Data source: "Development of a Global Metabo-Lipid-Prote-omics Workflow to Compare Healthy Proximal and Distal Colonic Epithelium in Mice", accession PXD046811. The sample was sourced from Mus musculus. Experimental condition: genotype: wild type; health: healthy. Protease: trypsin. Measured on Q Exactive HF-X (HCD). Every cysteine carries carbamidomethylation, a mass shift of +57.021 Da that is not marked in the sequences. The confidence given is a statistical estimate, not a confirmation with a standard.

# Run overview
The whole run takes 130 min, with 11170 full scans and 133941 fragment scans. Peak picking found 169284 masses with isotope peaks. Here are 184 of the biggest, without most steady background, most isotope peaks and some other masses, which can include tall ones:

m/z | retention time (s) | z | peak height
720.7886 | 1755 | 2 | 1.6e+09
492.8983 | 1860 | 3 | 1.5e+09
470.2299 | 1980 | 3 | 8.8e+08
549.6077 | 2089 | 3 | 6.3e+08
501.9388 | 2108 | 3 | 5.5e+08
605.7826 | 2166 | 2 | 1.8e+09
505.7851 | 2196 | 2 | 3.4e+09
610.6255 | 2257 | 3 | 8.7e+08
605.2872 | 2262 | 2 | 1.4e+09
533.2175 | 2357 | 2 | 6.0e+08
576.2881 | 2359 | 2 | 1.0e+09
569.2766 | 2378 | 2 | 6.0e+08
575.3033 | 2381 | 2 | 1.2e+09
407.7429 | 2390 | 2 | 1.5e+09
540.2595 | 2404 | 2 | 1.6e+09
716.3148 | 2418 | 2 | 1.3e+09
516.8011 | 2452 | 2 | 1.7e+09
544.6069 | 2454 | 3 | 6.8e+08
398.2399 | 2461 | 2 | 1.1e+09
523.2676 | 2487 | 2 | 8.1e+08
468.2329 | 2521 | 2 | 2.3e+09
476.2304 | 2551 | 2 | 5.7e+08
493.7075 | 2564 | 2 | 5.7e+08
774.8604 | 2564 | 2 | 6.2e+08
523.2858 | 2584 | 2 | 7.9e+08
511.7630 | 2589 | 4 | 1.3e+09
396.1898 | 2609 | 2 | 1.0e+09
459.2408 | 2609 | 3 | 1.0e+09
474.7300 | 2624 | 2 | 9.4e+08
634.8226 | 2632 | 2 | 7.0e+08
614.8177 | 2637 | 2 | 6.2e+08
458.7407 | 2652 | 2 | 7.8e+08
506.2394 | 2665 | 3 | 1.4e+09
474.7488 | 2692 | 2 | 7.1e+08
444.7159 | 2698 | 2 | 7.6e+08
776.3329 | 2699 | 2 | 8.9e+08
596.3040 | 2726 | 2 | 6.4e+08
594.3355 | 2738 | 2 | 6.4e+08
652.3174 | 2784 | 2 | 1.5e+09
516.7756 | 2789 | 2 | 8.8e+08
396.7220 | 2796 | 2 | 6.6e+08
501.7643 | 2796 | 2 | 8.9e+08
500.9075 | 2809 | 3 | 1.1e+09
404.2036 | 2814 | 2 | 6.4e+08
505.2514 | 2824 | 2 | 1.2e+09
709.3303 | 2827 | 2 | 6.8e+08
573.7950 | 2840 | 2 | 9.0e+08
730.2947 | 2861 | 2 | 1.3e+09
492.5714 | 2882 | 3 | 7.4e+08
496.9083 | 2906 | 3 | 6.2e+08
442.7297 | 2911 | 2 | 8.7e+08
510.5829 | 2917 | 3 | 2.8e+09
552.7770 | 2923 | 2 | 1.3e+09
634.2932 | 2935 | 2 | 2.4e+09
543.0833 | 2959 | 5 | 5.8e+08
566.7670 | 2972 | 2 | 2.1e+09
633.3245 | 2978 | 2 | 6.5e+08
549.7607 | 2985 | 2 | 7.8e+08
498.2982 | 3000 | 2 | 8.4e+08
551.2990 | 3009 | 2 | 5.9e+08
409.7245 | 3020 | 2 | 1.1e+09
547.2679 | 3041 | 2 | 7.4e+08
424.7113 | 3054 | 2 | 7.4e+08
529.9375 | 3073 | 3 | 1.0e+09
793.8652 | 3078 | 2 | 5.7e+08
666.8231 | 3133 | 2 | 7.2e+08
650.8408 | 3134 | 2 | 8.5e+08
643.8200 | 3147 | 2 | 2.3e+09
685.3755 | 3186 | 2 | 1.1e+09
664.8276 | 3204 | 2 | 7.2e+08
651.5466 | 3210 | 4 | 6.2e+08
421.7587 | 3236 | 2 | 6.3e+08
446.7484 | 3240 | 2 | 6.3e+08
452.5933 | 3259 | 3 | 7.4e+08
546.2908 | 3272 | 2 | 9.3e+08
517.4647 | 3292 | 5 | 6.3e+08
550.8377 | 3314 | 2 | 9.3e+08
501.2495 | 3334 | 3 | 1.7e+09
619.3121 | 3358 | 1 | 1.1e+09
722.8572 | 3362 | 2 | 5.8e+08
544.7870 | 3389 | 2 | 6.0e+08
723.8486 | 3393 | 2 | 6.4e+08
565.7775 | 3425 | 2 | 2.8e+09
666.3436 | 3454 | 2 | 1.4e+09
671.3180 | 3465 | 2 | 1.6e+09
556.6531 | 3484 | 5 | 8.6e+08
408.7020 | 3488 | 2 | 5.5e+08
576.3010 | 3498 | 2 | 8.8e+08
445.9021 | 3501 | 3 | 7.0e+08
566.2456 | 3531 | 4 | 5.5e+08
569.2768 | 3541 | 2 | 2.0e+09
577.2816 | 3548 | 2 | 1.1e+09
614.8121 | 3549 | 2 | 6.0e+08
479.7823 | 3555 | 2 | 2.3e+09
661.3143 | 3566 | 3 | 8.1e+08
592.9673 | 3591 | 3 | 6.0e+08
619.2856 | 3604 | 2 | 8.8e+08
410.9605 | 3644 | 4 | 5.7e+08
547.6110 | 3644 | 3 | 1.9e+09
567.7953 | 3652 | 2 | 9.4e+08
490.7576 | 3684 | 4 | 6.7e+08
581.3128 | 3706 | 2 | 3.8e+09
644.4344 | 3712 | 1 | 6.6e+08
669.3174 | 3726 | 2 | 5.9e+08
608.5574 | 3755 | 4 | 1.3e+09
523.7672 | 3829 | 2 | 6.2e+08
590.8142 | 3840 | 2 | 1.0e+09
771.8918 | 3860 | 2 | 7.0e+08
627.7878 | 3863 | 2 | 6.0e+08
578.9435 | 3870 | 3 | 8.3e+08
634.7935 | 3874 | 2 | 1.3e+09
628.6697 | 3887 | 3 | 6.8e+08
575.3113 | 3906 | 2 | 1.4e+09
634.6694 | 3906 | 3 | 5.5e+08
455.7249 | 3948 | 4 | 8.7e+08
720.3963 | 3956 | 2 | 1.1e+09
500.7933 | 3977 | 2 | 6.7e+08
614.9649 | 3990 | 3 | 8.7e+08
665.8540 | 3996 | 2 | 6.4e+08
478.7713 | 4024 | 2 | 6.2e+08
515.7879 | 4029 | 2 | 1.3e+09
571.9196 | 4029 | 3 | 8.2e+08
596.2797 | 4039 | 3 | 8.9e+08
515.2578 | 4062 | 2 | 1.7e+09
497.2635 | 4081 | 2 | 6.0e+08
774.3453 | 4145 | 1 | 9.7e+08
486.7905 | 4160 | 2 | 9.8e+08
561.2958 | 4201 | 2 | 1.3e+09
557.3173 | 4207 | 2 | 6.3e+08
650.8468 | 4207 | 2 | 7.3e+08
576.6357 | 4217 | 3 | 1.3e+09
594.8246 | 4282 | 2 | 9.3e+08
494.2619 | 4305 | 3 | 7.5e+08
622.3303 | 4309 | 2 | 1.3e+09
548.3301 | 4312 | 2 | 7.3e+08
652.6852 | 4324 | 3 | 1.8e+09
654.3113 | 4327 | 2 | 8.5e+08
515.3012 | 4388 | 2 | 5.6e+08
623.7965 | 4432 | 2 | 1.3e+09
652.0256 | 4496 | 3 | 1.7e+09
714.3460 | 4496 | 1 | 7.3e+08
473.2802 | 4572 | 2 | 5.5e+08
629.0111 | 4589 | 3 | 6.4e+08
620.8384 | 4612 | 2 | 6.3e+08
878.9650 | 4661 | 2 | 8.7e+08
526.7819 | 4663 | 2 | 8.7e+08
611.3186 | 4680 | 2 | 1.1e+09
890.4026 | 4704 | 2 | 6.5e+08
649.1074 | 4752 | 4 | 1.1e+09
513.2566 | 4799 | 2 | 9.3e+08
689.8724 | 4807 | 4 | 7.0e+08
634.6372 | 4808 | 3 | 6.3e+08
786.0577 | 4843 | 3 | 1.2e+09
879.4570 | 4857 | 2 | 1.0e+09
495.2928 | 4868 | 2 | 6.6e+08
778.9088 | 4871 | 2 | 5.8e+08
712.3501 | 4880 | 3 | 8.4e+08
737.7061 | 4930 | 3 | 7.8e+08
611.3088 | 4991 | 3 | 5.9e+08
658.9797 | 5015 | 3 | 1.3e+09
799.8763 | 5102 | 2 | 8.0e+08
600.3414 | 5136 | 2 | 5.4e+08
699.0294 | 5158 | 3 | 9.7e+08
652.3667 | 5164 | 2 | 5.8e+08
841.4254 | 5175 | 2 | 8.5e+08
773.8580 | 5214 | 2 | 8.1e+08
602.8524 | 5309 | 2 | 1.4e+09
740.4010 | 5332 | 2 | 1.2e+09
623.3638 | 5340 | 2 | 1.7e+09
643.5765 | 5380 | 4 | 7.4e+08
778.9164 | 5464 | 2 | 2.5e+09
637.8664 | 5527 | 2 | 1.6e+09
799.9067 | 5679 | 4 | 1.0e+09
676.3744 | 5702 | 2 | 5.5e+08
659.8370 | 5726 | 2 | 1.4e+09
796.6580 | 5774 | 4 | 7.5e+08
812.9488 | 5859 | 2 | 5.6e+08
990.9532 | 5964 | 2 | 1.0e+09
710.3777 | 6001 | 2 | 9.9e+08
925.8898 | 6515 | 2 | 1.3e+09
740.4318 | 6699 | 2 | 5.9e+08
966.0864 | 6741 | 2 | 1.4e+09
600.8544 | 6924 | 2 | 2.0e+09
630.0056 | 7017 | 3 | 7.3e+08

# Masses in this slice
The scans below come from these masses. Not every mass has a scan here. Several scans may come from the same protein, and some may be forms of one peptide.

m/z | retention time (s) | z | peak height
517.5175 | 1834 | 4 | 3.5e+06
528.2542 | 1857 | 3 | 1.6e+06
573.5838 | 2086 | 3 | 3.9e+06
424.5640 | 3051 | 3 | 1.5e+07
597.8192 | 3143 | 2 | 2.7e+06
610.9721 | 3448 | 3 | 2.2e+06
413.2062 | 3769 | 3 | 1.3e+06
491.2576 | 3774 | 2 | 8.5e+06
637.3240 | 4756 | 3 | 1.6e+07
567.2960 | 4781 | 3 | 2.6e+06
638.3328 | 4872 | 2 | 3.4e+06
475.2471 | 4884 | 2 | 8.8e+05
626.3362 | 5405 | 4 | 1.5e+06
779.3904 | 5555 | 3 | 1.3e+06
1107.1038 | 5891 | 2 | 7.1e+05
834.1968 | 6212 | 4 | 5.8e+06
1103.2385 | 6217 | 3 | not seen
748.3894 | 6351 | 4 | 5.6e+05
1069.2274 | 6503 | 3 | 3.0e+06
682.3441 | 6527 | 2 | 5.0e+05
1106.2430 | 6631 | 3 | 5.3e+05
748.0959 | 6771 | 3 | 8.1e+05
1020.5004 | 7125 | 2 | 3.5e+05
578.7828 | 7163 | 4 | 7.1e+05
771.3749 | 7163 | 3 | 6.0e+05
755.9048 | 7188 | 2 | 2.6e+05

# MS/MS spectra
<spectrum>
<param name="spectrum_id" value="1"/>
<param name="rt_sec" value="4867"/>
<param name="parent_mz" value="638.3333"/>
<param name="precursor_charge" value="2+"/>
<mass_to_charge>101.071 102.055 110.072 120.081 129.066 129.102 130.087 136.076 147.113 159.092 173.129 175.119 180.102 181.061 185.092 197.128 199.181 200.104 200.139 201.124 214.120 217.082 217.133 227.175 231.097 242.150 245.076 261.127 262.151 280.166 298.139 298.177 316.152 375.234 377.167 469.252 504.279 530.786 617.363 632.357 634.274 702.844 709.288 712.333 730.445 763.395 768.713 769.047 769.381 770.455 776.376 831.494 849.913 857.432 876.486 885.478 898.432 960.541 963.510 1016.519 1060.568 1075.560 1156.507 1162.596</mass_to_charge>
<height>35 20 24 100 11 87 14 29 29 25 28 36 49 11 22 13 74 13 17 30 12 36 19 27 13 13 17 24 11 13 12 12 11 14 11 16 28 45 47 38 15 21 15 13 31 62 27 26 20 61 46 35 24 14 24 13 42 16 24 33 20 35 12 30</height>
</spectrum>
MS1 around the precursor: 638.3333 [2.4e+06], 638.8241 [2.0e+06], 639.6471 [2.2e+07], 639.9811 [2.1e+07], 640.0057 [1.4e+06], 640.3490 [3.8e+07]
Possible peptides: {"ISDEKNRASQK": "90%"}
From: Zinc finger protein 318 (Znf318, Q99PP2)
Fragment matches: imm(Q) at 101.071; imm(E) at 102.055; y1-H2O at 129.102; y1-NH3 at 130.087; y1 at 147.113; a2 at 173.129; b2 at 201.124; b3-H2O at 298.139; b3 at 316.152; y7 at 831.494; y8 at 960.541; y9 at 1075.560; y10 at 1162.596

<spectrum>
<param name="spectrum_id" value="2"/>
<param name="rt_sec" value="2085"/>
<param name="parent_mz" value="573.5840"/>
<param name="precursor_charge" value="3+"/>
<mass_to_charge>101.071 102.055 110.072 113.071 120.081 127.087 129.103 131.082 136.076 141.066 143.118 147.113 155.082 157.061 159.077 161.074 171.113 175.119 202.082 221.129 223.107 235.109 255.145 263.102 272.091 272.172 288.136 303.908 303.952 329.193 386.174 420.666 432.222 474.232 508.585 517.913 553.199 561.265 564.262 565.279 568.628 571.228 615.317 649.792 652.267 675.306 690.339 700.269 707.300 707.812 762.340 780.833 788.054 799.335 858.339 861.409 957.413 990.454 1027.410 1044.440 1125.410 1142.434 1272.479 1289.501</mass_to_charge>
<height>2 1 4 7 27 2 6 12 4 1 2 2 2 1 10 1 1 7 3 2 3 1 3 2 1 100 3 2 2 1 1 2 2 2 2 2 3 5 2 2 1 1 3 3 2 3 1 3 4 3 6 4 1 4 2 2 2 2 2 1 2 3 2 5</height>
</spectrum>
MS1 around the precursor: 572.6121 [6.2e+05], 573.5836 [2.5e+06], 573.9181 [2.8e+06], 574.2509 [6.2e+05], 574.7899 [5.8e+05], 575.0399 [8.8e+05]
Possible peptides: {"GTFDGNHEVSNSSDPR": "99%"}
From: Cordon-bleu protein-like 1 (Cobll1, Q3UMF0)
Fragment matches: imm(E) at 102.055; imm(H) at 110.072; imm(F) at 120.081; a2 at 131.082; b2-H2O at 141.066; b2 at 159.077; y1 at 175.119; int SN at 202.082; int FD-CO at 235.109; y2-NH3 at 255.145; int FD at 263.102; y2 at 272.172; b3-H2O at 288.136; b8-H2O^2+ at 420.666; y4 at 474.232; y5 at 561.265; y10^2+ at 564.262; b11-NH3^2+ at 571.228; y12^2+ at 649.792; y6 at 675.306; y13^2+ at 707.300; y7 at 762.340; y14^2+ at 780.833; b8 at 858.339; y8 at 861.409; b9 at 957.413; y9 at 990.454; b10-NH3 at 1027.410; b10 at 1044.440

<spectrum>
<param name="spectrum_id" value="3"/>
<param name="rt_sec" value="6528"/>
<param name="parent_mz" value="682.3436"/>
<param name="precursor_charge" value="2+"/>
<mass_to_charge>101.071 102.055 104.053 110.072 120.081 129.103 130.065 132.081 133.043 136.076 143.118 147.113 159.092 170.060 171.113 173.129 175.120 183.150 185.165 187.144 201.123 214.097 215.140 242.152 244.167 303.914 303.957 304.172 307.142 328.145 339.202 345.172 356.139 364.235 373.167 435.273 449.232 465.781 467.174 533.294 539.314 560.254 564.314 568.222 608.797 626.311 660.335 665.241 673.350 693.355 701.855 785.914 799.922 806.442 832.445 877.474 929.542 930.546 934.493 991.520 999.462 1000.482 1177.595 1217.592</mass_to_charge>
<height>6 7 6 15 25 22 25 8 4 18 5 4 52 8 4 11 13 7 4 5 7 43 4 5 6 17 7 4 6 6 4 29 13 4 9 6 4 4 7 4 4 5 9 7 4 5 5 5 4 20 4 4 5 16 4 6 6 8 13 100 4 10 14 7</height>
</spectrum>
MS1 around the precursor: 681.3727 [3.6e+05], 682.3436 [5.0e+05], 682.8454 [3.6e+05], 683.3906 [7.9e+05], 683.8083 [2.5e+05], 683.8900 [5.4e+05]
Possible peptides: {"WWGGAIEEFIR": "99%"}
From: Phospholipase D1 (Pld1, Q9Z280)
Fragment matches: imm(E) at 102.055; imm(F) at 120.081; imm(W) at 159.092; y1 at 175.120; int GAI at 242.152; a2 at 345.172; b2 at 373.167; y3 at 435.273; y4 at 564.314; p-H2O^2+ at 673.350; y5 at 693.355; y6 at 806.442; y7 at 877.474; y8 at 934.493; y9 at 991.520; y10 at 1177.595

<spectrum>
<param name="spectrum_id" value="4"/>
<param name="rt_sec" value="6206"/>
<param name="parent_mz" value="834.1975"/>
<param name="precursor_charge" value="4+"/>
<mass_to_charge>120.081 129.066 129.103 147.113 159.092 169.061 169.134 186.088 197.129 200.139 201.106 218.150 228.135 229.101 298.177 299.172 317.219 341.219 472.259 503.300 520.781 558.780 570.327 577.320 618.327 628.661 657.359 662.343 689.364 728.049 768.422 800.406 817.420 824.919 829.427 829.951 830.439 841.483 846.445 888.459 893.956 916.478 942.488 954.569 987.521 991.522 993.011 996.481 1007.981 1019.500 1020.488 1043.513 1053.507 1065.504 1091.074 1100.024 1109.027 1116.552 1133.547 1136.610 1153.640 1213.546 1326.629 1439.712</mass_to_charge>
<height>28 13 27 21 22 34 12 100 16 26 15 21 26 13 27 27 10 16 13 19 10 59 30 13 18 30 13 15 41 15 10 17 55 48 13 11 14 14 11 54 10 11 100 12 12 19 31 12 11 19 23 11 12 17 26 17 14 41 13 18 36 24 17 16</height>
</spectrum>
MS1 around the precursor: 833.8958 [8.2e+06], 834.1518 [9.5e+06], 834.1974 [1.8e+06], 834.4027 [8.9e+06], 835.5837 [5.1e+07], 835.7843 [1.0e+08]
Possible peptides: {"QGLYDRLPPLPVTPGMEGAGVVVAVGEGVGDRK": "90%"}
From: Synaptic vesicle membrane protein VAT-1 homolog (Vat1, Q62465)
Fragment matches: int GA at 129.066; y1-H2O at 129.103; y1 at 147.113; y4^3+ at 159.092; b2-NH3 at 169.061; int PV-CO at 169.134; b2 at 186.088; int PV at 197.129; int AGV at 228.135; int PVT at 298.177; b3 at 299.172; b8^2+ at 472.259; b9^2+ at 520.781; b10^2+ at 577.320; y20^3+ at 628.661; y21^3+ at 662.343; y8 at 817.420; b7-NH3 at 829.427; b7 at 846.445; y19^2+ at 893.956; y9 at 916.478; y20^2+ at 942.488; y10 at 987.521; y21^2+ at 993.011; y23^2+ at 1091.074; b10-NH3 at 1136.610; b10 at 1153.640
Apparently also in the isolation window: GQLSDDEKFLFVDKNFMNSPMAQADWVAK, charge 4, m/z 833.65; its peaks: y2 at 218.150; y3 at 317.219; y4 at 503.300; y5 at 618.327; y6 at 689.364; y8 at 888.459; y9 at 1019.500; y10 at 1116.552; b10 at 1133.547

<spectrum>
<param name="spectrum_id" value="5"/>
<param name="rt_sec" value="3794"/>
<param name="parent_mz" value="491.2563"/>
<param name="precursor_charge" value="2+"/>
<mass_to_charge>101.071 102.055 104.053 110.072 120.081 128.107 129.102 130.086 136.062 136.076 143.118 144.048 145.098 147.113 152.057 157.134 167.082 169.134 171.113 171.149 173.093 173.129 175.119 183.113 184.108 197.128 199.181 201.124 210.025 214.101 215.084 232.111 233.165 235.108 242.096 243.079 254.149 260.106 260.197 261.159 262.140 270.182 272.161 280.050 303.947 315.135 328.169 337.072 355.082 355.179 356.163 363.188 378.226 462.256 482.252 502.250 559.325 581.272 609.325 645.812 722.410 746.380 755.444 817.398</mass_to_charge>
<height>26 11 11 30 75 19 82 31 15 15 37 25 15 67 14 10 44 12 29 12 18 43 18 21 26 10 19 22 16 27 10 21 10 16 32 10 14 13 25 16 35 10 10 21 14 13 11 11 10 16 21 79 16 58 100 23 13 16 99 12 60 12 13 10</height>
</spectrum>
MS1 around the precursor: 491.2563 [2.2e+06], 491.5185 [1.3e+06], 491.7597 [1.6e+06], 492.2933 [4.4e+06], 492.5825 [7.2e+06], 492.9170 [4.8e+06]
Possible peptides: {"QMIFVTDK": "99%"}
From: Zymogen granule membrane protein 16 (Zg16, Q8K0C5)
Fragment matches: a1 at 101.071; imm(M) at 104.053; imm(F) at 120.081; y1-H2O at 129.102; y1-NH3 at 130.086; y1 at 147.113; int VT-CO at 173.129; int VT-H2O at 183.113; int VT at 201.124; a2 at 232.111; int IF-CO at 233.165; b2-H2O at 242.096; b2-NH3 at 243.079; b2 at 260.106; int IF at 261.159; y2 at 262.140; b3-H2O at 355.179; b3-NH3 at 356.163; y3 at 363.188; y4 at 462.256; p-H2O^2+ at 482.252; b4-H2O at 502.250; y5 at 609.325; y6 at 722.410; b7-H2O at 817.398

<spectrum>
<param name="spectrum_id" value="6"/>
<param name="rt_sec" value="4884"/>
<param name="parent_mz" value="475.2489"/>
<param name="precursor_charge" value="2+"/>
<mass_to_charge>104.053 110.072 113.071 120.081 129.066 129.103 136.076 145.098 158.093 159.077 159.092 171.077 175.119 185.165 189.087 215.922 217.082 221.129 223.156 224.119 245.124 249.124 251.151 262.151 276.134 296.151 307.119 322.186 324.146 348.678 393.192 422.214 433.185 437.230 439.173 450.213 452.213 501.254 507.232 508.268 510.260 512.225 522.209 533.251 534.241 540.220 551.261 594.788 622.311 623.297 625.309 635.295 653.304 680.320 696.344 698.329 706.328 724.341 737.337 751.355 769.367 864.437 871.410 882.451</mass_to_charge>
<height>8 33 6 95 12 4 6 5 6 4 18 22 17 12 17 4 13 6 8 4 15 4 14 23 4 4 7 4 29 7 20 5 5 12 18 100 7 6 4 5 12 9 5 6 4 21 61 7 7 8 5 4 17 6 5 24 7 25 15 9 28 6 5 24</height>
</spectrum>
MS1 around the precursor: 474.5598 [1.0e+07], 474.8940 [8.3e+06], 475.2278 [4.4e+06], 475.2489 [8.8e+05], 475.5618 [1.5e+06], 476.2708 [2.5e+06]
Possible peptides: {"VLDWFNR": "95%"}
From: Synaptotagmin-like protein 2 (Sytl2, A0A5F8MPH5)
Fragment matches: imm(F) at 120.081; y1-NH3 at 158.093; imm(W) at 159.092; y1 at 175.119; a2 at 185.165; y4 at 622.311; y5 at 737.337
Apparently also in the isolation window: TDWHLAFTGMSR, charge 3, m/z 474.56; its peaks: b2 at 217.082; y2 at 262.151; y3 at 393.192; y4 at 450.213; b4 at 540.220; y5 at 551.261; b5 at 653.304; y6 at 698.329; b6 at 724.341; y7 at 769.367; b7 at 871.410; y8 at 882.451

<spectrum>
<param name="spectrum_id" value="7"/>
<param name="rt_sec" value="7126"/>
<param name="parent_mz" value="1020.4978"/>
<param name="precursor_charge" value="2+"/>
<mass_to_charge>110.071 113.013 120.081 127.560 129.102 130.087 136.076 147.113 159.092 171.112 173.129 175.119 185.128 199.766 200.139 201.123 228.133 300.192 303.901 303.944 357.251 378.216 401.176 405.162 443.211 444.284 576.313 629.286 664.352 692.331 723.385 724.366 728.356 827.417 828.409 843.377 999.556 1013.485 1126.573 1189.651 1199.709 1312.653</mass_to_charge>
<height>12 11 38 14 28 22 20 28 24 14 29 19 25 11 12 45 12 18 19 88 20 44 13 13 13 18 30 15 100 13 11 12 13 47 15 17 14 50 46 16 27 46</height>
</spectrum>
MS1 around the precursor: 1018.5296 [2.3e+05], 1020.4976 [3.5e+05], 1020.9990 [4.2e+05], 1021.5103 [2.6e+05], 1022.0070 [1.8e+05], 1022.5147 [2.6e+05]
Possible peptides: {"LAEEADVWLWYPCFIK": "99%"}
From: 2'-5'-oligoadenylate synthase 1A (Oas1a, P11928)
Fragment matches: imm(F) at 120.081; y1-H2O at 129.102; y1-NH3 at 130.087; imm(Y) at 136.076; y1 at 147.113; imm(W) at 159.092; b2 at 185.128; b4 at 443.211; b6 at 629.286; y5 at 664.352; b7 at 728.356; y6 at 827.417; y7 at 1013.485; y8 at 1126.573; y9 at 1312.653

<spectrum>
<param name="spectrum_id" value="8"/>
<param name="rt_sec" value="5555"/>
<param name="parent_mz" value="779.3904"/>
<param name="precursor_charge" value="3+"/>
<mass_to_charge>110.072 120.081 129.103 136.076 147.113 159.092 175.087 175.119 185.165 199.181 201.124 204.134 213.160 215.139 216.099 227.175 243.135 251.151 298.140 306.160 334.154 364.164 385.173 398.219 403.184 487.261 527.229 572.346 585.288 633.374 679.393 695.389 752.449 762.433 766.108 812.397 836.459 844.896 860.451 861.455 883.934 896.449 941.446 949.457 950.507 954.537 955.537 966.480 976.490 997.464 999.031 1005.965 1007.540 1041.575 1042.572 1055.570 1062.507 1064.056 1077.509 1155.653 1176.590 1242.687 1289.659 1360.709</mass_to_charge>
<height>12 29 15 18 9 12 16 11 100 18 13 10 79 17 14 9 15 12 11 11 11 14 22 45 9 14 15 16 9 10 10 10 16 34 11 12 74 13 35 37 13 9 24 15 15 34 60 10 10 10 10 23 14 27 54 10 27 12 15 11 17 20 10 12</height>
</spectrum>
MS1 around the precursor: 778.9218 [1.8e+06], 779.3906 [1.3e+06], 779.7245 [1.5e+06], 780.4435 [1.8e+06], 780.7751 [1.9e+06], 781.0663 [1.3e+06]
Possible peptides: {"VIIEDGDAYALVQHATLYCGK": "99%"}
From: Isoform LIMK2b of LIM domain kinase 2 (Limk2, O54785-2) (or a close relative)
Fragment matches: imm(H) at 110.072; y1-H2O at 129.103; imm(Y) at 136.076; y1 at 147.113; a2 at 185.165; y2 at 204.134; b2 at 213.160; y3 at 364.164; y4 at 527.229; y7 at 812.397; y16^2+ at 883.934; y17^2+ at 941.446; y8 at 949.457; y18^2+ at 1005.965; y19^2+ at 1062.507; y9 at 1077.509; y10 at 1176.590; y11 at 1289.659; y12 at 1360.709

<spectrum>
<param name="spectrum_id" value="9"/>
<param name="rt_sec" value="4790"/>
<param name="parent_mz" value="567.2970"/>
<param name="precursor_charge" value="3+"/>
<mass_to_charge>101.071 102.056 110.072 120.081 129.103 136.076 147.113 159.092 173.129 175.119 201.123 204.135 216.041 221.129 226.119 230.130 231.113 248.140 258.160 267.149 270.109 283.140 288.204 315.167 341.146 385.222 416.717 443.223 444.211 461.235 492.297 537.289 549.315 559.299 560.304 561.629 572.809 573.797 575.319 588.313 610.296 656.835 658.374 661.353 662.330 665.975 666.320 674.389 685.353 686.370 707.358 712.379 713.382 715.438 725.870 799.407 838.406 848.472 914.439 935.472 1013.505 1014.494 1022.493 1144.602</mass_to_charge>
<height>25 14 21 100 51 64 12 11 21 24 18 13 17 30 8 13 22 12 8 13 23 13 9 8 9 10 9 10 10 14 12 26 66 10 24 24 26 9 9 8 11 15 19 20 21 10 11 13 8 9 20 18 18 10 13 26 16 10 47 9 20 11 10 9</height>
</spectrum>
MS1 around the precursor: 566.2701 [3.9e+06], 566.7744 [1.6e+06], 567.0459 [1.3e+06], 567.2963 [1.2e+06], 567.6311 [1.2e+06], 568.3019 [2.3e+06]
Possible peptides: {"NKDLDARLFLDHDK": "30%", "N[+0.9840]LGSIAKM[+15.9949]LQHAASNK": "5%"}
Fragment matches (best match): imm(H) at 110.072; imm(F) at 120.081; y1-H2O at 129.103; y1 at 147.113; b2-NH3 at 226.119; b3-NH3 at 341.146; b9^2+ at 537.289; p-NH3^3+ at 561.629

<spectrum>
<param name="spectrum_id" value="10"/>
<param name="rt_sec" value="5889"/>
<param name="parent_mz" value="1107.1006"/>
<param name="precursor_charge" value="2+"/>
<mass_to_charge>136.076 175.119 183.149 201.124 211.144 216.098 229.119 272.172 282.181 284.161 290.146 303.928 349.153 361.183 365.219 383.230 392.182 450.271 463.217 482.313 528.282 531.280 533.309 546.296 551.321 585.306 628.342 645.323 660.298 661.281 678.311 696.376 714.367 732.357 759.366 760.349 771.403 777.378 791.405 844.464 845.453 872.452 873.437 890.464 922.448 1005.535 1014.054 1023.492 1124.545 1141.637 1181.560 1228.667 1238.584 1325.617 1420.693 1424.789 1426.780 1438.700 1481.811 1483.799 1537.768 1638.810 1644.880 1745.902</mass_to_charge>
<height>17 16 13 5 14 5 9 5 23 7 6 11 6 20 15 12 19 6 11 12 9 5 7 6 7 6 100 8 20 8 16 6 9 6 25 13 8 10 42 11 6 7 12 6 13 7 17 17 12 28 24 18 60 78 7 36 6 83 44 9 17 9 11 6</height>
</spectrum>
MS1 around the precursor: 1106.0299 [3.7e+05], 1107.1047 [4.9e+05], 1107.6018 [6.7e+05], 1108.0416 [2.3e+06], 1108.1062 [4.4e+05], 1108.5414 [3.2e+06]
Possible peptides: {"SVPIATYGPVSPTVSFQPLPR": "99%"}
From: Mitochondrial antiviral-signaling protein (Mavs, Q8VCF0)
Fragment matches: imm(Y) at 136.076; y1 at 175.119; y2 at 272.172; int PIA at 282.181; b3 at 284.161; int PIAT at 383.230; b5-H2O at 450.271; y4 at 482.313; int PIATY at 546.296; b6-H2O at 551.321; b8-H2O at 771.403; y7 at 844.464; y19-NH3^2+ at 1005.535; y19^2+ at 1014.054; y10 at 1141.637; y11 at 1228.667; y13 at 1424.789; y14 at 1481.811; y15 at 1644.880

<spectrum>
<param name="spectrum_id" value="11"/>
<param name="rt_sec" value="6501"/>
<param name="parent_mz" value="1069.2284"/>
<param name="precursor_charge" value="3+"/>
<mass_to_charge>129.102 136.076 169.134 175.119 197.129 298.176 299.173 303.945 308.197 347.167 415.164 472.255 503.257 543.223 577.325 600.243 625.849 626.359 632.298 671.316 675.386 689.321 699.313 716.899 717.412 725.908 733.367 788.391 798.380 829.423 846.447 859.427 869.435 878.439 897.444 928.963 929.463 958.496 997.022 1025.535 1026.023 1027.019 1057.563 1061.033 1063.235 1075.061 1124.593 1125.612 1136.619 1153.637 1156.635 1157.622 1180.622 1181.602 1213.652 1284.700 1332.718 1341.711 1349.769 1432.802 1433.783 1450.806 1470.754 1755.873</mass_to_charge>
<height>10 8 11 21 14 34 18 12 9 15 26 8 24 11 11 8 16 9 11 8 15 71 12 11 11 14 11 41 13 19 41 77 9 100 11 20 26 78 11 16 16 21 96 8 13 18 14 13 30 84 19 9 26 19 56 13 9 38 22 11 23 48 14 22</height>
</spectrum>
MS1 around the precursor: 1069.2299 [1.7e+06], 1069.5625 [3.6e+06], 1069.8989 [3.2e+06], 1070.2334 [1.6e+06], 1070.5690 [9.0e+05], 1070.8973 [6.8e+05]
Compared with scan 4, this peptide measures about 128.10 Da lighter. Recurring here: that scan's b3, b7, b8^2+, b10 and b10^2+. Moved by the same mass, divided by the ion's charge: that scan's y8 to 689.321 (y7 here), y9 to 788.391 (y8 here), y10 to 859.427 (y9 here), y20^2+ to 878.439 (y19^2+ here), y21^2+ to 928.963 (y20^2+ here).
Possible peptides: {"QGLYDRLPPLPVTPGMEGAGVVVAVGEGVGDR": "99%"}
From: Synaptic vesicle membrane protein VAT-1 homolog (Vat1, Q62465)
Fragment matches: imm(Y) at 136.076; int PV-CO at 169.134; y1 at 175.119; int PV at 197.129; int PVT at 298.176; b3 at 299.173; int LPP at 308.197; y3 at 347.167; int PGME at 415.164; b8^2+ at 472.255; y5 at 503.257; int PGMEGA at 543.223; b10^2+ at 577.325; b11^2+ at 625.849; y6 at 632.298; y7-H2O at 671.316; b12^2+ at 675.386; y7 at 689.321; b13-H2O^2+ at 716.899; b13^2+ at 725.908; b6 at 733.367; y8 at 788.391; b7-NH3 at 829.423; b7 at 846.447; y9 at 859.427; y19-H2O^2+ at 869.435; y19^2+ at 878.439; y20^2+ at 928.963; y20^2+ isotope at 929.463; y10 at 958.496; b19^2+ at 997.022; b20^2+ at 1025.535; y22^2+ at 1027.019; y11 at 1057.563; p-H2O^3+ at 1063.235; b21^2+ at 1075.061; b22^2+ at 1124.593; b10-NH3 at 1136.619; b10 at 1153.637; y12 at 1156.635; y25^2+ at 1180.622; y13 at 1213.652; y14 at 1284.700; y15 at 1341.711; b12 at 1349.769; b13-H2O at 1432.802; b13-NH3 at 1433.783; b13 at 1450.806; y16 at 1470.754; y19 at 1755.873

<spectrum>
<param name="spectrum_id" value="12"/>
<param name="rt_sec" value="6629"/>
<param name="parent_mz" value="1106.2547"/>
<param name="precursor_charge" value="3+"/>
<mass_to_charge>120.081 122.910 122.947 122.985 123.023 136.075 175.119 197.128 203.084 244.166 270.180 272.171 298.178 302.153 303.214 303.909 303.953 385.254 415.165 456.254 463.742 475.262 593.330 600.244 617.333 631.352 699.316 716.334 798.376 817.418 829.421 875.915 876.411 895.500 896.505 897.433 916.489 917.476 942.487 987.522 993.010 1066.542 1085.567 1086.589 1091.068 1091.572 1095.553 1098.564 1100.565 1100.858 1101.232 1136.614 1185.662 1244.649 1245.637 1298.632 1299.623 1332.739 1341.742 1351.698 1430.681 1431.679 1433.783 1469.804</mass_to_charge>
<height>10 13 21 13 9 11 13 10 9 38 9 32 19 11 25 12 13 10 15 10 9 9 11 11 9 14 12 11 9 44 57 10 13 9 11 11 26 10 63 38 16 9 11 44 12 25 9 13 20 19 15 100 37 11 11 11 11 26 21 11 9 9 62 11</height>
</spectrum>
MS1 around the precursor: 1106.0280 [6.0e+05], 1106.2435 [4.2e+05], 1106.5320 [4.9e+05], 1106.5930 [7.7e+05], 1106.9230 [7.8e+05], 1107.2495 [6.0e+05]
Against scan 4, this peptide measures about 17.02 Da lighter. The peaks in common include that scan's y8, y9, y10, y20^2+, y21^2+ and y23^2+. Shifted by that mass, divided by the ion's charge: scan 4's b7 to 829.421, b8^2+ to 463.742, b10 to 1136.614.
Possible peptides: {"[-17.0265]-QGLYDRLPPLPVTPGMEGAGVVVAVGEGVGDRK": "99%"}
From: Synaptic vesicle membrane protein VAT-1 homolog (Vat1, Q62465)
Fragment matches: imm(Y) at 136.075; int PV at 197.128; int VVA at 270.180; int PVT at 298.178; y2 at 303.214; int PGME at 415.165; b8^2+ at 463.742; y4 at 475.262; y12^2+ at 593.330; b11^2+ at 617.333; y6 at 631.352; b6-NH3 at 699.316; b6 at 716.334; y8 at 817.418; b7 at 829.421; y9 at 916.489; y20^2+ at 942.487; y10 at 987.522; y21^2+ at 993.010; b21^2+ at 1066.542; y11 at 1086.589; y23^2+ at 1091.068; y23^2+ isotope at 1091.572; p-NH3^3+ at 1100.565; b10 at 1136.614; y12 at 1185.662; y26^2+ at 1244.649; b12 at 1332.739; y14 at 1341.742; b13 at 1433.783; y16 at 1469.804

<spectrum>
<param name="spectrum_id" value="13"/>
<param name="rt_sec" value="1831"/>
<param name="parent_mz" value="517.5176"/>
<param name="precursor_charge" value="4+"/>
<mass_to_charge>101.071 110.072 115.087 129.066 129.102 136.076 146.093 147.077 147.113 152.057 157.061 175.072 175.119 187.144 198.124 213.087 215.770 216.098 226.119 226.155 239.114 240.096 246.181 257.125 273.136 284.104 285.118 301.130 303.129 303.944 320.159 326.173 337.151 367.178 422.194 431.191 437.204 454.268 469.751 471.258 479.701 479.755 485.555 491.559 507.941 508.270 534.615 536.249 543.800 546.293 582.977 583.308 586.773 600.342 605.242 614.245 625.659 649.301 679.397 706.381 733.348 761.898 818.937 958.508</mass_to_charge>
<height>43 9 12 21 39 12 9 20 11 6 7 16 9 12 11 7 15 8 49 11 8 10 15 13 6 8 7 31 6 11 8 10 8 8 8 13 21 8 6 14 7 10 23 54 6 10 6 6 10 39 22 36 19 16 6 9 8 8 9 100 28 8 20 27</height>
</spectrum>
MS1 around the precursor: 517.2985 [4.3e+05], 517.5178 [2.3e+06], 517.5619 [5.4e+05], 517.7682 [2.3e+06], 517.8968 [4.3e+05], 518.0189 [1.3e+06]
Possible peptides: {"SSQQPQPDLKPKPSSGTER": "99%"}
From: Cordon-bleu protein-like 1 (Cobll1, Q3UMF0)
Fragment matches: imm(Q) at 101.071; a2 at 147.077; b2-H2O at 157.061; b2 at 175.072; y1 at 175.119; b3-H2O at 285.118; b3 at 303.129; int PDL at 326.173; y7^2+ at 367.178; b4 at 431.191; int PDLK at 454.268; y13^3+ at 471.258; y9^2+ at 479.755; y10^2+ at 543.800; y15^3+ at 546.293; y11^2+ at 600.342; y13^2+ at 706.381; y7 at 733.348; y14-NH3^2+ at 761.898; y15^2+ at 818.937; y9 at 958.508

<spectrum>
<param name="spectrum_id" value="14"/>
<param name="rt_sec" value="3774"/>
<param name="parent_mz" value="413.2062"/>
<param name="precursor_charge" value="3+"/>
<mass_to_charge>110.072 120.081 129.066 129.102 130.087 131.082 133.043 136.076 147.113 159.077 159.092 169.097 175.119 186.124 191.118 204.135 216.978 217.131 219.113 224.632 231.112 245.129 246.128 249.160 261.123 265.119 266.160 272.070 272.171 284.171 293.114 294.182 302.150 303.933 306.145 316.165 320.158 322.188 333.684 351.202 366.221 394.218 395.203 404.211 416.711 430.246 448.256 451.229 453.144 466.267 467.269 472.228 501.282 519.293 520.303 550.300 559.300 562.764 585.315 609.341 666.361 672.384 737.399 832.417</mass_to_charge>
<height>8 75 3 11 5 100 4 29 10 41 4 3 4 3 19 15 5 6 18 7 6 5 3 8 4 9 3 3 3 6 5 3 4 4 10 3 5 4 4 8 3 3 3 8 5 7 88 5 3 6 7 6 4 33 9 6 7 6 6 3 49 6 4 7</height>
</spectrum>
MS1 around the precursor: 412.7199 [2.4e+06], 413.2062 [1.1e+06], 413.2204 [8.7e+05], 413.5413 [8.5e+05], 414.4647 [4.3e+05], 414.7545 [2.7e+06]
Possible peptides: {"LYECLFQHK": "99%"}
From: Glutamine--tRNA ligase (Qars1, Q8BML9)
Fragment matches: imm(H) at 110.072; imm(F) at 120.081; y1-H2O at 129.102; y1-NH3 at 130.087; imm(C(cam)) at 133.043; imm(Y) at 136.076; y1 at 147.113; a2 at 249.160; y2-H2O at 266.160; y2 at 284.171; y3-H2O at 394.218; y3-NH3 at 395.203; y6^2+ at 416.711; int YEC at 453.144; y7-H2O^2+ at 472.228; y4 at 559.300; y8^2+ at 562.764; y5 at 672.384; y6 at 832.417

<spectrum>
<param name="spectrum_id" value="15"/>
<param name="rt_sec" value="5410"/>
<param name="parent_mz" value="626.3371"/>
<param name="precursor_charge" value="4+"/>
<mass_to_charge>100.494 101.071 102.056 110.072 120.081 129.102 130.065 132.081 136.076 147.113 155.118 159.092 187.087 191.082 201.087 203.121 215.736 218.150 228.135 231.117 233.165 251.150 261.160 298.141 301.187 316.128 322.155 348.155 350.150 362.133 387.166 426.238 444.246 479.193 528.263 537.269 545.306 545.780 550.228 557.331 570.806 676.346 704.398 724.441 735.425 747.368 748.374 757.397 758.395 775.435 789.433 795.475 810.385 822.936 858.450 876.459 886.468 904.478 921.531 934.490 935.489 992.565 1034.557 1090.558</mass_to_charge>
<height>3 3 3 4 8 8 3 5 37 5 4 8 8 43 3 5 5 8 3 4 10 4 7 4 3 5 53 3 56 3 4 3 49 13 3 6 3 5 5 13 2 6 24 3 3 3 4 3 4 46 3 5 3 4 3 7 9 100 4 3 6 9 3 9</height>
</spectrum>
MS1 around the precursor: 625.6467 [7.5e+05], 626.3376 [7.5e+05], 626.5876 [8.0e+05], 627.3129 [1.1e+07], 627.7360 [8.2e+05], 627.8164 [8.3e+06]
Possible peptides: {"TAKDVVEKGEVAGQTLSLMEQLR": "90%"}
From: Glutamine--tRNA ligase (Qars1, Q8BML9)
Fragment matches: imm(Q) at 101.071; imm(E) at 102.056; b3 at 301.187; y4 at 545.306; y5 at 676.346; b15^2+ at 757.397; y6 at 789.433; y7-H2O at 858.450; y7 at 876.459
Apparently also in the isolation window: YWEAFLPEAK, charge 2, m/z 627.31; its peaks: y1 at 147.113; y2 at 218.150; b2 at 350.150; y4 at 444.246; b3 at 479.193; b4 at 550.228; y5 at 557.331; y6 at 704.398; y7 at 775.435; b6 at 810.385; y8 at 904.478; y9 at 1090.558

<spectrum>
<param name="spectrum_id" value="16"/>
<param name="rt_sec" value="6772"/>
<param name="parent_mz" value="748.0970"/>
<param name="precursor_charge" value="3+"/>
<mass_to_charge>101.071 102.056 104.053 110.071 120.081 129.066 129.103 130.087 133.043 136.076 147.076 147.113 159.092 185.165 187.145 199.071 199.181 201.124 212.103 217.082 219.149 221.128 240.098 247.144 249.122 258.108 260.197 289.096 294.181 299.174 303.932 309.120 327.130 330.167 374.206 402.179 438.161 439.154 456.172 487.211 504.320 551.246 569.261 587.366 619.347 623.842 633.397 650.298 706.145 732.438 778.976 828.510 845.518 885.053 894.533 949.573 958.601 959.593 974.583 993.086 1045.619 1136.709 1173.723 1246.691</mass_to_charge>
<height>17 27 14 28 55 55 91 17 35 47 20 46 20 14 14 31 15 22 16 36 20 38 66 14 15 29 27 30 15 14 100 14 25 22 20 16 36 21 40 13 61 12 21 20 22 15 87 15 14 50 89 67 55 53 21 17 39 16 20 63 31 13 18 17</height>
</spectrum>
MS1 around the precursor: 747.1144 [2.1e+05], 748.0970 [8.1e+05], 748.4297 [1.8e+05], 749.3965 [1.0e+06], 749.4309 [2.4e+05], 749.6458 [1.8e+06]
Possible peptides: {"EQSELVAQALKAELVPYLLK": "99%"}
From: DnaJ heat shock protein family (Hsp40) member C13 (Dnajc13, D4AFX7)
Fragment matches: imm(Q) at 101.071; a1 at 102.056; y1-H2O at 129.103; y1-NH3 at 130.087; imm(Y) at 136.076; y1 at 147.113; y3^2+ at 187.145; int SE-H2O at 199.071; int SE at 217.082; b2-H2O at 240.098; b2 at 258.108; y2 at 260.197; int VAQ at 299.174; b3-H2O at 327.130; int SEL at 330.167; int PYL at 374.206; b4-H2O at 456.172; b5-H2O at 569.261; y10^2+ at 587.366; y5 at 633.397; y14^2+ at 778.976; y15^2+ at 828.510; y16^2+ at 885.053; y17^2+ at 949.573; y8 at 974.583; y18^2+ at 993.086; y10 at 1173.723
Apparently also in the isolation window: TFCQLILDPIFK, charge 2, m/z 747.91; its peaks: b2 at 249.122; y2 at 294.181; y4 at 504.320; y5 at 619.347; b5 at 650.298; y7 at 845.518; y8 at 958.601; y10 at 1246.691

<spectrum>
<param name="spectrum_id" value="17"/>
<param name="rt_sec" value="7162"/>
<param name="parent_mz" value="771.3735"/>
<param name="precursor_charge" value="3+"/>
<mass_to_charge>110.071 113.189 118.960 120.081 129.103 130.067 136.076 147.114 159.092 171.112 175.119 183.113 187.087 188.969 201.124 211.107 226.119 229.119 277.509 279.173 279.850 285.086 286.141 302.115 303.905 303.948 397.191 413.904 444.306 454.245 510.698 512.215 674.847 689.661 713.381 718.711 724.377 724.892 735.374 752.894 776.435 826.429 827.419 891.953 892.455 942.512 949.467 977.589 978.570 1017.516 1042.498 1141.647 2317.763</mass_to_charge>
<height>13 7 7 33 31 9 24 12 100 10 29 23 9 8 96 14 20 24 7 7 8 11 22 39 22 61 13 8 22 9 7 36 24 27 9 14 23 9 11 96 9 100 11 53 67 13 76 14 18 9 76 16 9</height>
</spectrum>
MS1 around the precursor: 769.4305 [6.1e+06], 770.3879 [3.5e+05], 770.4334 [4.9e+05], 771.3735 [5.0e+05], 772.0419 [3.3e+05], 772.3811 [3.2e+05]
Possible peptides: {"EVWDMFGVFFFNHPDLRR": "99%"}
From: NADH dehydrogenase [ubiquinone] iron-sulfur protein 3, mitochondrial (Ndufs3, Q9DCT2)
Fragment matches: imm(H) at 110.071; imm(F) at 120.081; imm(W) at 159.092; y1 at 175.119; a2 at 201.124; b2-H2O at 211.107; b2 at 229.119; int WD at 302.115; b3-H2O at 397.191; y3 at 444.306; y7^2+ at 454.245; b4-H2O at 512.215; y10^2+ at 674.847; y11^2+ at 724.377; y12^2+ at 752.894; y13^2+ at 826.429; y14^2+ at 891.953; y14^2+ isotope at 892.455; y15^2+ at 949.467; y16^2+ at 1042.498

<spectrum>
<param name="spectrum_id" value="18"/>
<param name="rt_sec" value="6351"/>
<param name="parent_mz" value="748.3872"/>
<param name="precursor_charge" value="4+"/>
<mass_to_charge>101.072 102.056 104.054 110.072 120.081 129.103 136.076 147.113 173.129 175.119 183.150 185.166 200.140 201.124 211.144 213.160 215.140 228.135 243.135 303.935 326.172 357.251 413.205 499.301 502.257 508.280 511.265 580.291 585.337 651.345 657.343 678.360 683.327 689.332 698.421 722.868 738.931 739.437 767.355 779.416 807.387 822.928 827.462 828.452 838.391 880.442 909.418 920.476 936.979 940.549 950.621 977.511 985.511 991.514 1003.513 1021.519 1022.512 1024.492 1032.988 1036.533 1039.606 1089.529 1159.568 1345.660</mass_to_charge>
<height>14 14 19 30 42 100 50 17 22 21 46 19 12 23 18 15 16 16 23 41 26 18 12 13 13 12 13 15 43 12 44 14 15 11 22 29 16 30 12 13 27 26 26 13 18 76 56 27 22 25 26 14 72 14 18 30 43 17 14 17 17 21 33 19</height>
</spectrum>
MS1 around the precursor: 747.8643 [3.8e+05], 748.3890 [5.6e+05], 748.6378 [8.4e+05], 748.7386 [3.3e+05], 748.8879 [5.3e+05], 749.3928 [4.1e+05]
Possible peptides: {"VKTYADELTPIDSIVSVHIAANWYER": "99%"}
From: NADH dehydrogenase [ubiquinone] iron-sulfur protein 3, mitochondrial (Ndufs3, Q9DCT2)
Fragment matches: imm(E) at 102.056; imm(H) at 110.072; imm(Y) at 136.076; int SI-CO at 173.129; y1 at 175.119; int IV-CO at 185.166; int SI at 201.124; b2-NH3 at 211.144; int IV at 213.160; int LT at 215.140; int EL at 243.135; int PID at 326.172; int PIDS at 413.205; b9-H2O^2+ at 502.257; b9^2+ at 511.265; y9^2+ at 580.291; y17^3+ at 657.343; y12^2+ at 722.868; y5 at 767.355; y13^2+ at 779.416; b7 at 807.387; y14^2+ at 822.928; y6 at 838.391; y15^2+ at 880.442; y7 at 909.418; b8 at 920.476; y16^2+ at 936.979; y17^2+ at 985.511; b9-H2O at 1003.513; b9 at 1021.519; y8 at 1022.512; y9 at 1159.568; y11 at 1345.660
Apparently also in the isolation window: KSDFNGLNNVLVIELGGNPLK, charge 3, m/z 747.75; its peaks: y1 at 147.113; y3 at 357.251; y6 at 585.337; y7 at 698.421; y8 at 827.462; y9 at 940.549; b10 at 1089.529

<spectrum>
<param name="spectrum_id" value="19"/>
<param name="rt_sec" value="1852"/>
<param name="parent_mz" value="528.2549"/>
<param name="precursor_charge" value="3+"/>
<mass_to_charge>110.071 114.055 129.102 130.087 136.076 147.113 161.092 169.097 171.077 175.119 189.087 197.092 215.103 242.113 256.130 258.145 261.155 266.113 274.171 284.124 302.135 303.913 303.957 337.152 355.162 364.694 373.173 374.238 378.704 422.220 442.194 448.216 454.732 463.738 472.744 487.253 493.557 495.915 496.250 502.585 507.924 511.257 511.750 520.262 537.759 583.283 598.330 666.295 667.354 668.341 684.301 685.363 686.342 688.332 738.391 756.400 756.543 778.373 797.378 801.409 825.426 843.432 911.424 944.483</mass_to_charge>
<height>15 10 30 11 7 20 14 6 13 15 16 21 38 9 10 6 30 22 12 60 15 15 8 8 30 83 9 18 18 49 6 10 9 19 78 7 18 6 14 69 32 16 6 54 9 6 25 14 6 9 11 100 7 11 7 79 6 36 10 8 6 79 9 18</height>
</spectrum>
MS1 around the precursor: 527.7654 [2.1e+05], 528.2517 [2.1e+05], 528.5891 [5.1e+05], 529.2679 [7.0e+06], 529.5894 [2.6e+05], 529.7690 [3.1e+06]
Possible peptides: {"KHPCCVLSNPDQK": "90%"}
From: Nuclear factor 1 B-type (Nfib, A0A1B0GX74)
Fragment matches: imm(H) at 110.071; y1-H2O at 129.102; y1-NH3 at 130.087; y1 at 147.113; y2-NH3 at 258.145; y3-NH3 at 373.173; b7^2+ at 448.216; y4 at 487.253; y5-H2O at 583.283; y6 at 688.332; y7 at 801.409

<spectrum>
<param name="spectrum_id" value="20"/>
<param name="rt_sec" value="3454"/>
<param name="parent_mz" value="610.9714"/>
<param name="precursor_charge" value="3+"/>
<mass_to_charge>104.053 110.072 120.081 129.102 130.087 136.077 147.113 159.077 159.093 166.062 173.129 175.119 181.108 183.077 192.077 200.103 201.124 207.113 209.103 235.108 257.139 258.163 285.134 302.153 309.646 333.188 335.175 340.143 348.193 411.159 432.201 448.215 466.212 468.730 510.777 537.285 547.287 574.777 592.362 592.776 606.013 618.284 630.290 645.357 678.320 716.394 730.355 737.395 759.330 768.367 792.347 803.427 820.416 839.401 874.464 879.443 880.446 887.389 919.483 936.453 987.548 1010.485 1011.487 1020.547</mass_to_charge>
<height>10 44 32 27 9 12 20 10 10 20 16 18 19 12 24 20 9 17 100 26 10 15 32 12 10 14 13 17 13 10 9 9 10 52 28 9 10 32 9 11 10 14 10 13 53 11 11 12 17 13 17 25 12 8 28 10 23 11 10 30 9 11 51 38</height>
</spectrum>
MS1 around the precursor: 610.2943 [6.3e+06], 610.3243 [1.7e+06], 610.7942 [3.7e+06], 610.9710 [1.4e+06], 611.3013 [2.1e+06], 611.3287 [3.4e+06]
Possible peptides: {"TPLSHYQLVSSPSDSGR": "60%", "AHMEKEREEALCSLK": "5%"}
From: Synaptotagmin-like protein 2 (Sytl2, A0A5F8MPH5), if the peptide is right
Fragment matches (best match): imm(H) at 110.072; imm(Y) at 136.077; y1 at 175.119; y6^2+ at 309.646; y6 at 618.284; y8 at 792.347
Apparently also in the isolation window: AYIASAGADALAK, charge 2, m/z 611.33; its peaks: y1 at 147.113; b2 at 235.108; b3 at 348.193; y7 at 645.357; y8 at 716.394; y9 at 803.427; y10 at 874.464; y11 at 987.548

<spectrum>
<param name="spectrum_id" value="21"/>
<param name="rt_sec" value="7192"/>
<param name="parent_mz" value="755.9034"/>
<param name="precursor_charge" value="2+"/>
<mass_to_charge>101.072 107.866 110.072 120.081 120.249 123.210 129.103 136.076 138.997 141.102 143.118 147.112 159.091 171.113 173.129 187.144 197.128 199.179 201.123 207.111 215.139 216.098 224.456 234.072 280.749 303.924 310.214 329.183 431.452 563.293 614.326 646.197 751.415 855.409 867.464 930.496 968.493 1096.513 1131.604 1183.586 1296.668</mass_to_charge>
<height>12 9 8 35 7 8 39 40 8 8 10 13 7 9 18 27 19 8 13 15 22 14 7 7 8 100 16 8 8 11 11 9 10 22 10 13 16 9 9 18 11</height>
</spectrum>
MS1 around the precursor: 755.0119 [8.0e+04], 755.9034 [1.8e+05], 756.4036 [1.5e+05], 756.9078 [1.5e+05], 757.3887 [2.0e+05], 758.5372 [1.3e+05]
Possible peptides: {"LTLSQIYEWMVK": "99%"}
From: Forkhead box protein O1 (Foxo1, Q9R1E0)
Fragment matches: imm(Q) at 101.072; y1-H2O at 129.103; imm(Y) at 136.076; y1 at 147.112; imm(W) at 159.091; a2 at 187.144; b2-H2O at 197.128; b2 at 215.139; b3-H2O at 310.214; int LSQ at 329.183; y6 at 855.409; b8-H2O at 930.496; y7 at 968.493; y9 at 1183.586; y10 at 1296.668

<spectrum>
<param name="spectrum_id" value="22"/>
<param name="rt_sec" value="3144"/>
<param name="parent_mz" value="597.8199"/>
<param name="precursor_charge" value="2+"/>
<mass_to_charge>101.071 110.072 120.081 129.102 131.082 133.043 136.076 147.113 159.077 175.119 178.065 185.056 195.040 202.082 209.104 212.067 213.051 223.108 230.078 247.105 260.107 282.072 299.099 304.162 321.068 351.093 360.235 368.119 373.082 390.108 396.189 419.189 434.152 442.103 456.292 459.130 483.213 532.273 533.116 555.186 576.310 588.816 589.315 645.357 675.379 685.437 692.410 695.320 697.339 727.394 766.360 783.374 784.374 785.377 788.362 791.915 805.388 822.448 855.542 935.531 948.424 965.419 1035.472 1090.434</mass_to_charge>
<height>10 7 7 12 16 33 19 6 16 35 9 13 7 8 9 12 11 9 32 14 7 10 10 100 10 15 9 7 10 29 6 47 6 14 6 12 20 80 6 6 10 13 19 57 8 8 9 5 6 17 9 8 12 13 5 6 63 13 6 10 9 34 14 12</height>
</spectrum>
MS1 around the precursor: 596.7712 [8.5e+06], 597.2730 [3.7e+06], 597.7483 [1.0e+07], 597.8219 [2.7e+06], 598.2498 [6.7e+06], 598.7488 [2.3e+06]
Compared with scan 5, this peptide measures about 213.13 Da heavier. Recurring here: scan 5's b2. Moved by the same mass: scan 5's y1 to 360.235 (y3 here), y3 to 576.310 (y5 here), y4 to 675.379 (y6 here), y5 to 822.448 (y7 here), y6 to 935.531 (y8 here).
Possible peptides: {"QMIFVTDKGR": "90%"}
From: Zymogen granule membrane protein 16 (Zg16, Q8K0C5)
Fragment matches: a1 at 101.071; imm(F) at 120.081; y1 at 175.119; b2 at 260.107; y3 at 360.235; y5 at 576.310; p-H2O^2+ at 588.816; p-H2O^2+ isotope at 589.315; y6 at 675.379; y7 at 822.448; y8 at 935.531
Apparently also in the isolation window: DNCCILDER, charge 2, m/z 597.75; its peaks: b2 at 230.078; y2 at 304.162; b3 at 390.108; y3 at 419.189; y4 at 532.273; y5 at 645.357; y6 at 805.388; y7 at 965.419

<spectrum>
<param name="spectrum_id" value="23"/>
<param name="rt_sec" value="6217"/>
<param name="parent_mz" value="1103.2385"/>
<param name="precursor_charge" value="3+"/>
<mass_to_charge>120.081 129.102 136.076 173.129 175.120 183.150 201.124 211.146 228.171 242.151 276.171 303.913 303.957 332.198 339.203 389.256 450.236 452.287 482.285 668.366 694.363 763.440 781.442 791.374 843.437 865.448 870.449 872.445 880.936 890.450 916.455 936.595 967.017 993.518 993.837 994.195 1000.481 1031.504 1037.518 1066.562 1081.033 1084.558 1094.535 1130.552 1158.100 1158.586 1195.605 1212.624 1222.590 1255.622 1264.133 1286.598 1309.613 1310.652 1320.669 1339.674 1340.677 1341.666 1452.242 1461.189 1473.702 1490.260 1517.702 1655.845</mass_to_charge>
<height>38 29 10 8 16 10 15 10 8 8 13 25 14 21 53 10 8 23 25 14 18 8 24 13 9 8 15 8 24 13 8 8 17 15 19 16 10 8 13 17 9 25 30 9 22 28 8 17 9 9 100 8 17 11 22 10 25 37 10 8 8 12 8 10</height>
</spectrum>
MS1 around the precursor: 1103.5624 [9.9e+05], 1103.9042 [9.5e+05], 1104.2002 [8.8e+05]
Possible peptides: {"SLEPLQLPDFPAAVSGPSAFAPGHNIPDHGLR": "90%"}
From: Mitochondrial antiviral-signaling protein (Mavs, Q8VCF0)
Fragment matches: imm(F) at 120.081; a2 at 173.129; y1 at 175.120; b2 at 201.124; int AAV at 242.151; int PLQ at 339.203; int PLQL at 452.287; y4 at 482.285; b6 at 668.366; y6 at 694.363; b7-H2O at 763.440; b7 at 781.442; y16^2+ at 843.437; b9 at 993.518; y22^2+ at 1084.558; y23^2+ at 1158.100; y11-NH3 at 1195.605; y11 at 1212.624; y25-NH3^2+ at 1255.622; y25^2+ at 1264.133; y26^2+ at 1320.669; b29-NH3^2+ at 1473.702

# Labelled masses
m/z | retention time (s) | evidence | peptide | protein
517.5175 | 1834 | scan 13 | SSQQPQPDLKPKPSSGTER | Cobll1
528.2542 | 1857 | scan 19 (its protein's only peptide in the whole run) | KHPCCVLSNPDQK | Nfib (rests on one peptide)
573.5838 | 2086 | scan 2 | GTFDGNHEVSNSSDPR | Cobll1
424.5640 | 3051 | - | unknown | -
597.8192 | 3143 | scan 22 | QMIFVTDKGR | Zg16
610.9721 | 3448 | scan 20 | TPLSHYQLVSSPSDSGR (uncertain) | Sytl2, if the peptide is right
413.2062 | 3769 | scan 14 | LYECLFQHK | Qars1
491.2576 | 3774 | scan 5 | QMIFVTDK | Zg16
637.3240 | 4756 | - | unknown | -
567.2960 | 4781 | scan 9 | NKDLDARLFLDHDK (only a guess) | -
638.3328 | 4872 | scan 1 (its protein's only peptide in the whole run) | ISDEKNRASQK | Znf318 (rests on one peptide)
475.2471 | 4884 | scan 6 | VLDWFNR | Sytl2
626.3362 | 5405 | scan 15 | TAKDVVEKGEVAGQTLSLMEQLR | Qars1
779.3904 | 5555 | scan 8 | VIIEDGDAYALVQHATLYCGK | Limk2 (or a close relative)
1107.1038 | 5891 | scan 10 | SVPIATYGPVSPTVSFQPLPR | Mavs
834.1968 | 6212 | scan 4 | QGLYDRLPPLPVTPGMEGAGVVVAVGEGVGDRK | Vat1
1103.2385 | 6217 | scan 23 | SLEPLQLPDFPAAVSGPSAFAPGHNIPDHGLR | Mavs
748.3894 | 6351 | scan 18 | VKTYADELTPIDSIVSVHIAANWYER | Ndufs3
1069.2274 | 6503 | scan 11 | QGLYDRLPPLPVTPGMEGAGVVVAVGEGVGDR | Vat1
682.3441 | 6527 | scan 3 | WWGGAIEEFIR | Pld1
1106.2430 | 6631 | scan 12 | [-17.0265]-QGLYDRLPPLPVTPGMEGAGVVVAVGEGVGDRK | Vat1
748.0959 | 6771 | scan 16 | EQSELVAQALKAELVPYLLK | Dnajc13
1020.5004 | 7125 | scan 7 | LAEEADVWLWYPCFIK | Oas1a
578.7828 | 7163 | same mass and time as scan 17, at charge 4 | EVWDMFGVFFFNHPDLRR | Ndufs3
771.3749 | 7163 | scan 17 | EVWDMFGVFFFNHPDLRR | Ndufs3
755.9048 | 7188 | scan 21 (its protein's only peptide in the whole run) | LTLSQIYEWMVK | Foxo1 (rests on one peptide)

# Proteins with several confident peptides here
- Scans 2 and 13: 2 peptides of Cordon-bleu protein-like 1 (Cobll1, Q3UMF0). These scans cover residues 695-710 and 871-889 of its 1273 residues.
- Scans 4, 11 and 12: 2 peptides of Synaptic vesicle membrane protein VAT-1 homolog (Vat1, Q62465). These scans cover residues 110-142 of its 406 residues.
- Scans 5 and 22: 2 peptides of Zymogen granule membrane protein 16 (Zg16, Q8K0C5). These scans cover residues 107-116 of its 167 residues.
- Scans 10 and 23: 2 peptides of Mitochondrial antiviral-signaling protein (Mavs, Q8VCF0). These scans cover residues 104-135 and 210-230 of its 503 residues.
- Scans 14 and 15: 2 peptides of Glutamine--tRNA ligase (Qars1, Q8BML9). These scans cover residues 203-225 and 691-699 of its 775 residues.
- Scans 17 and 18: 2 peptides of NADH dehydrogenase [ubiquinone] iron-sulfur protein 3, mitochondrial (Ndufs3, Q9DCT2). These scans cover residues 142-185 of its 263 residues.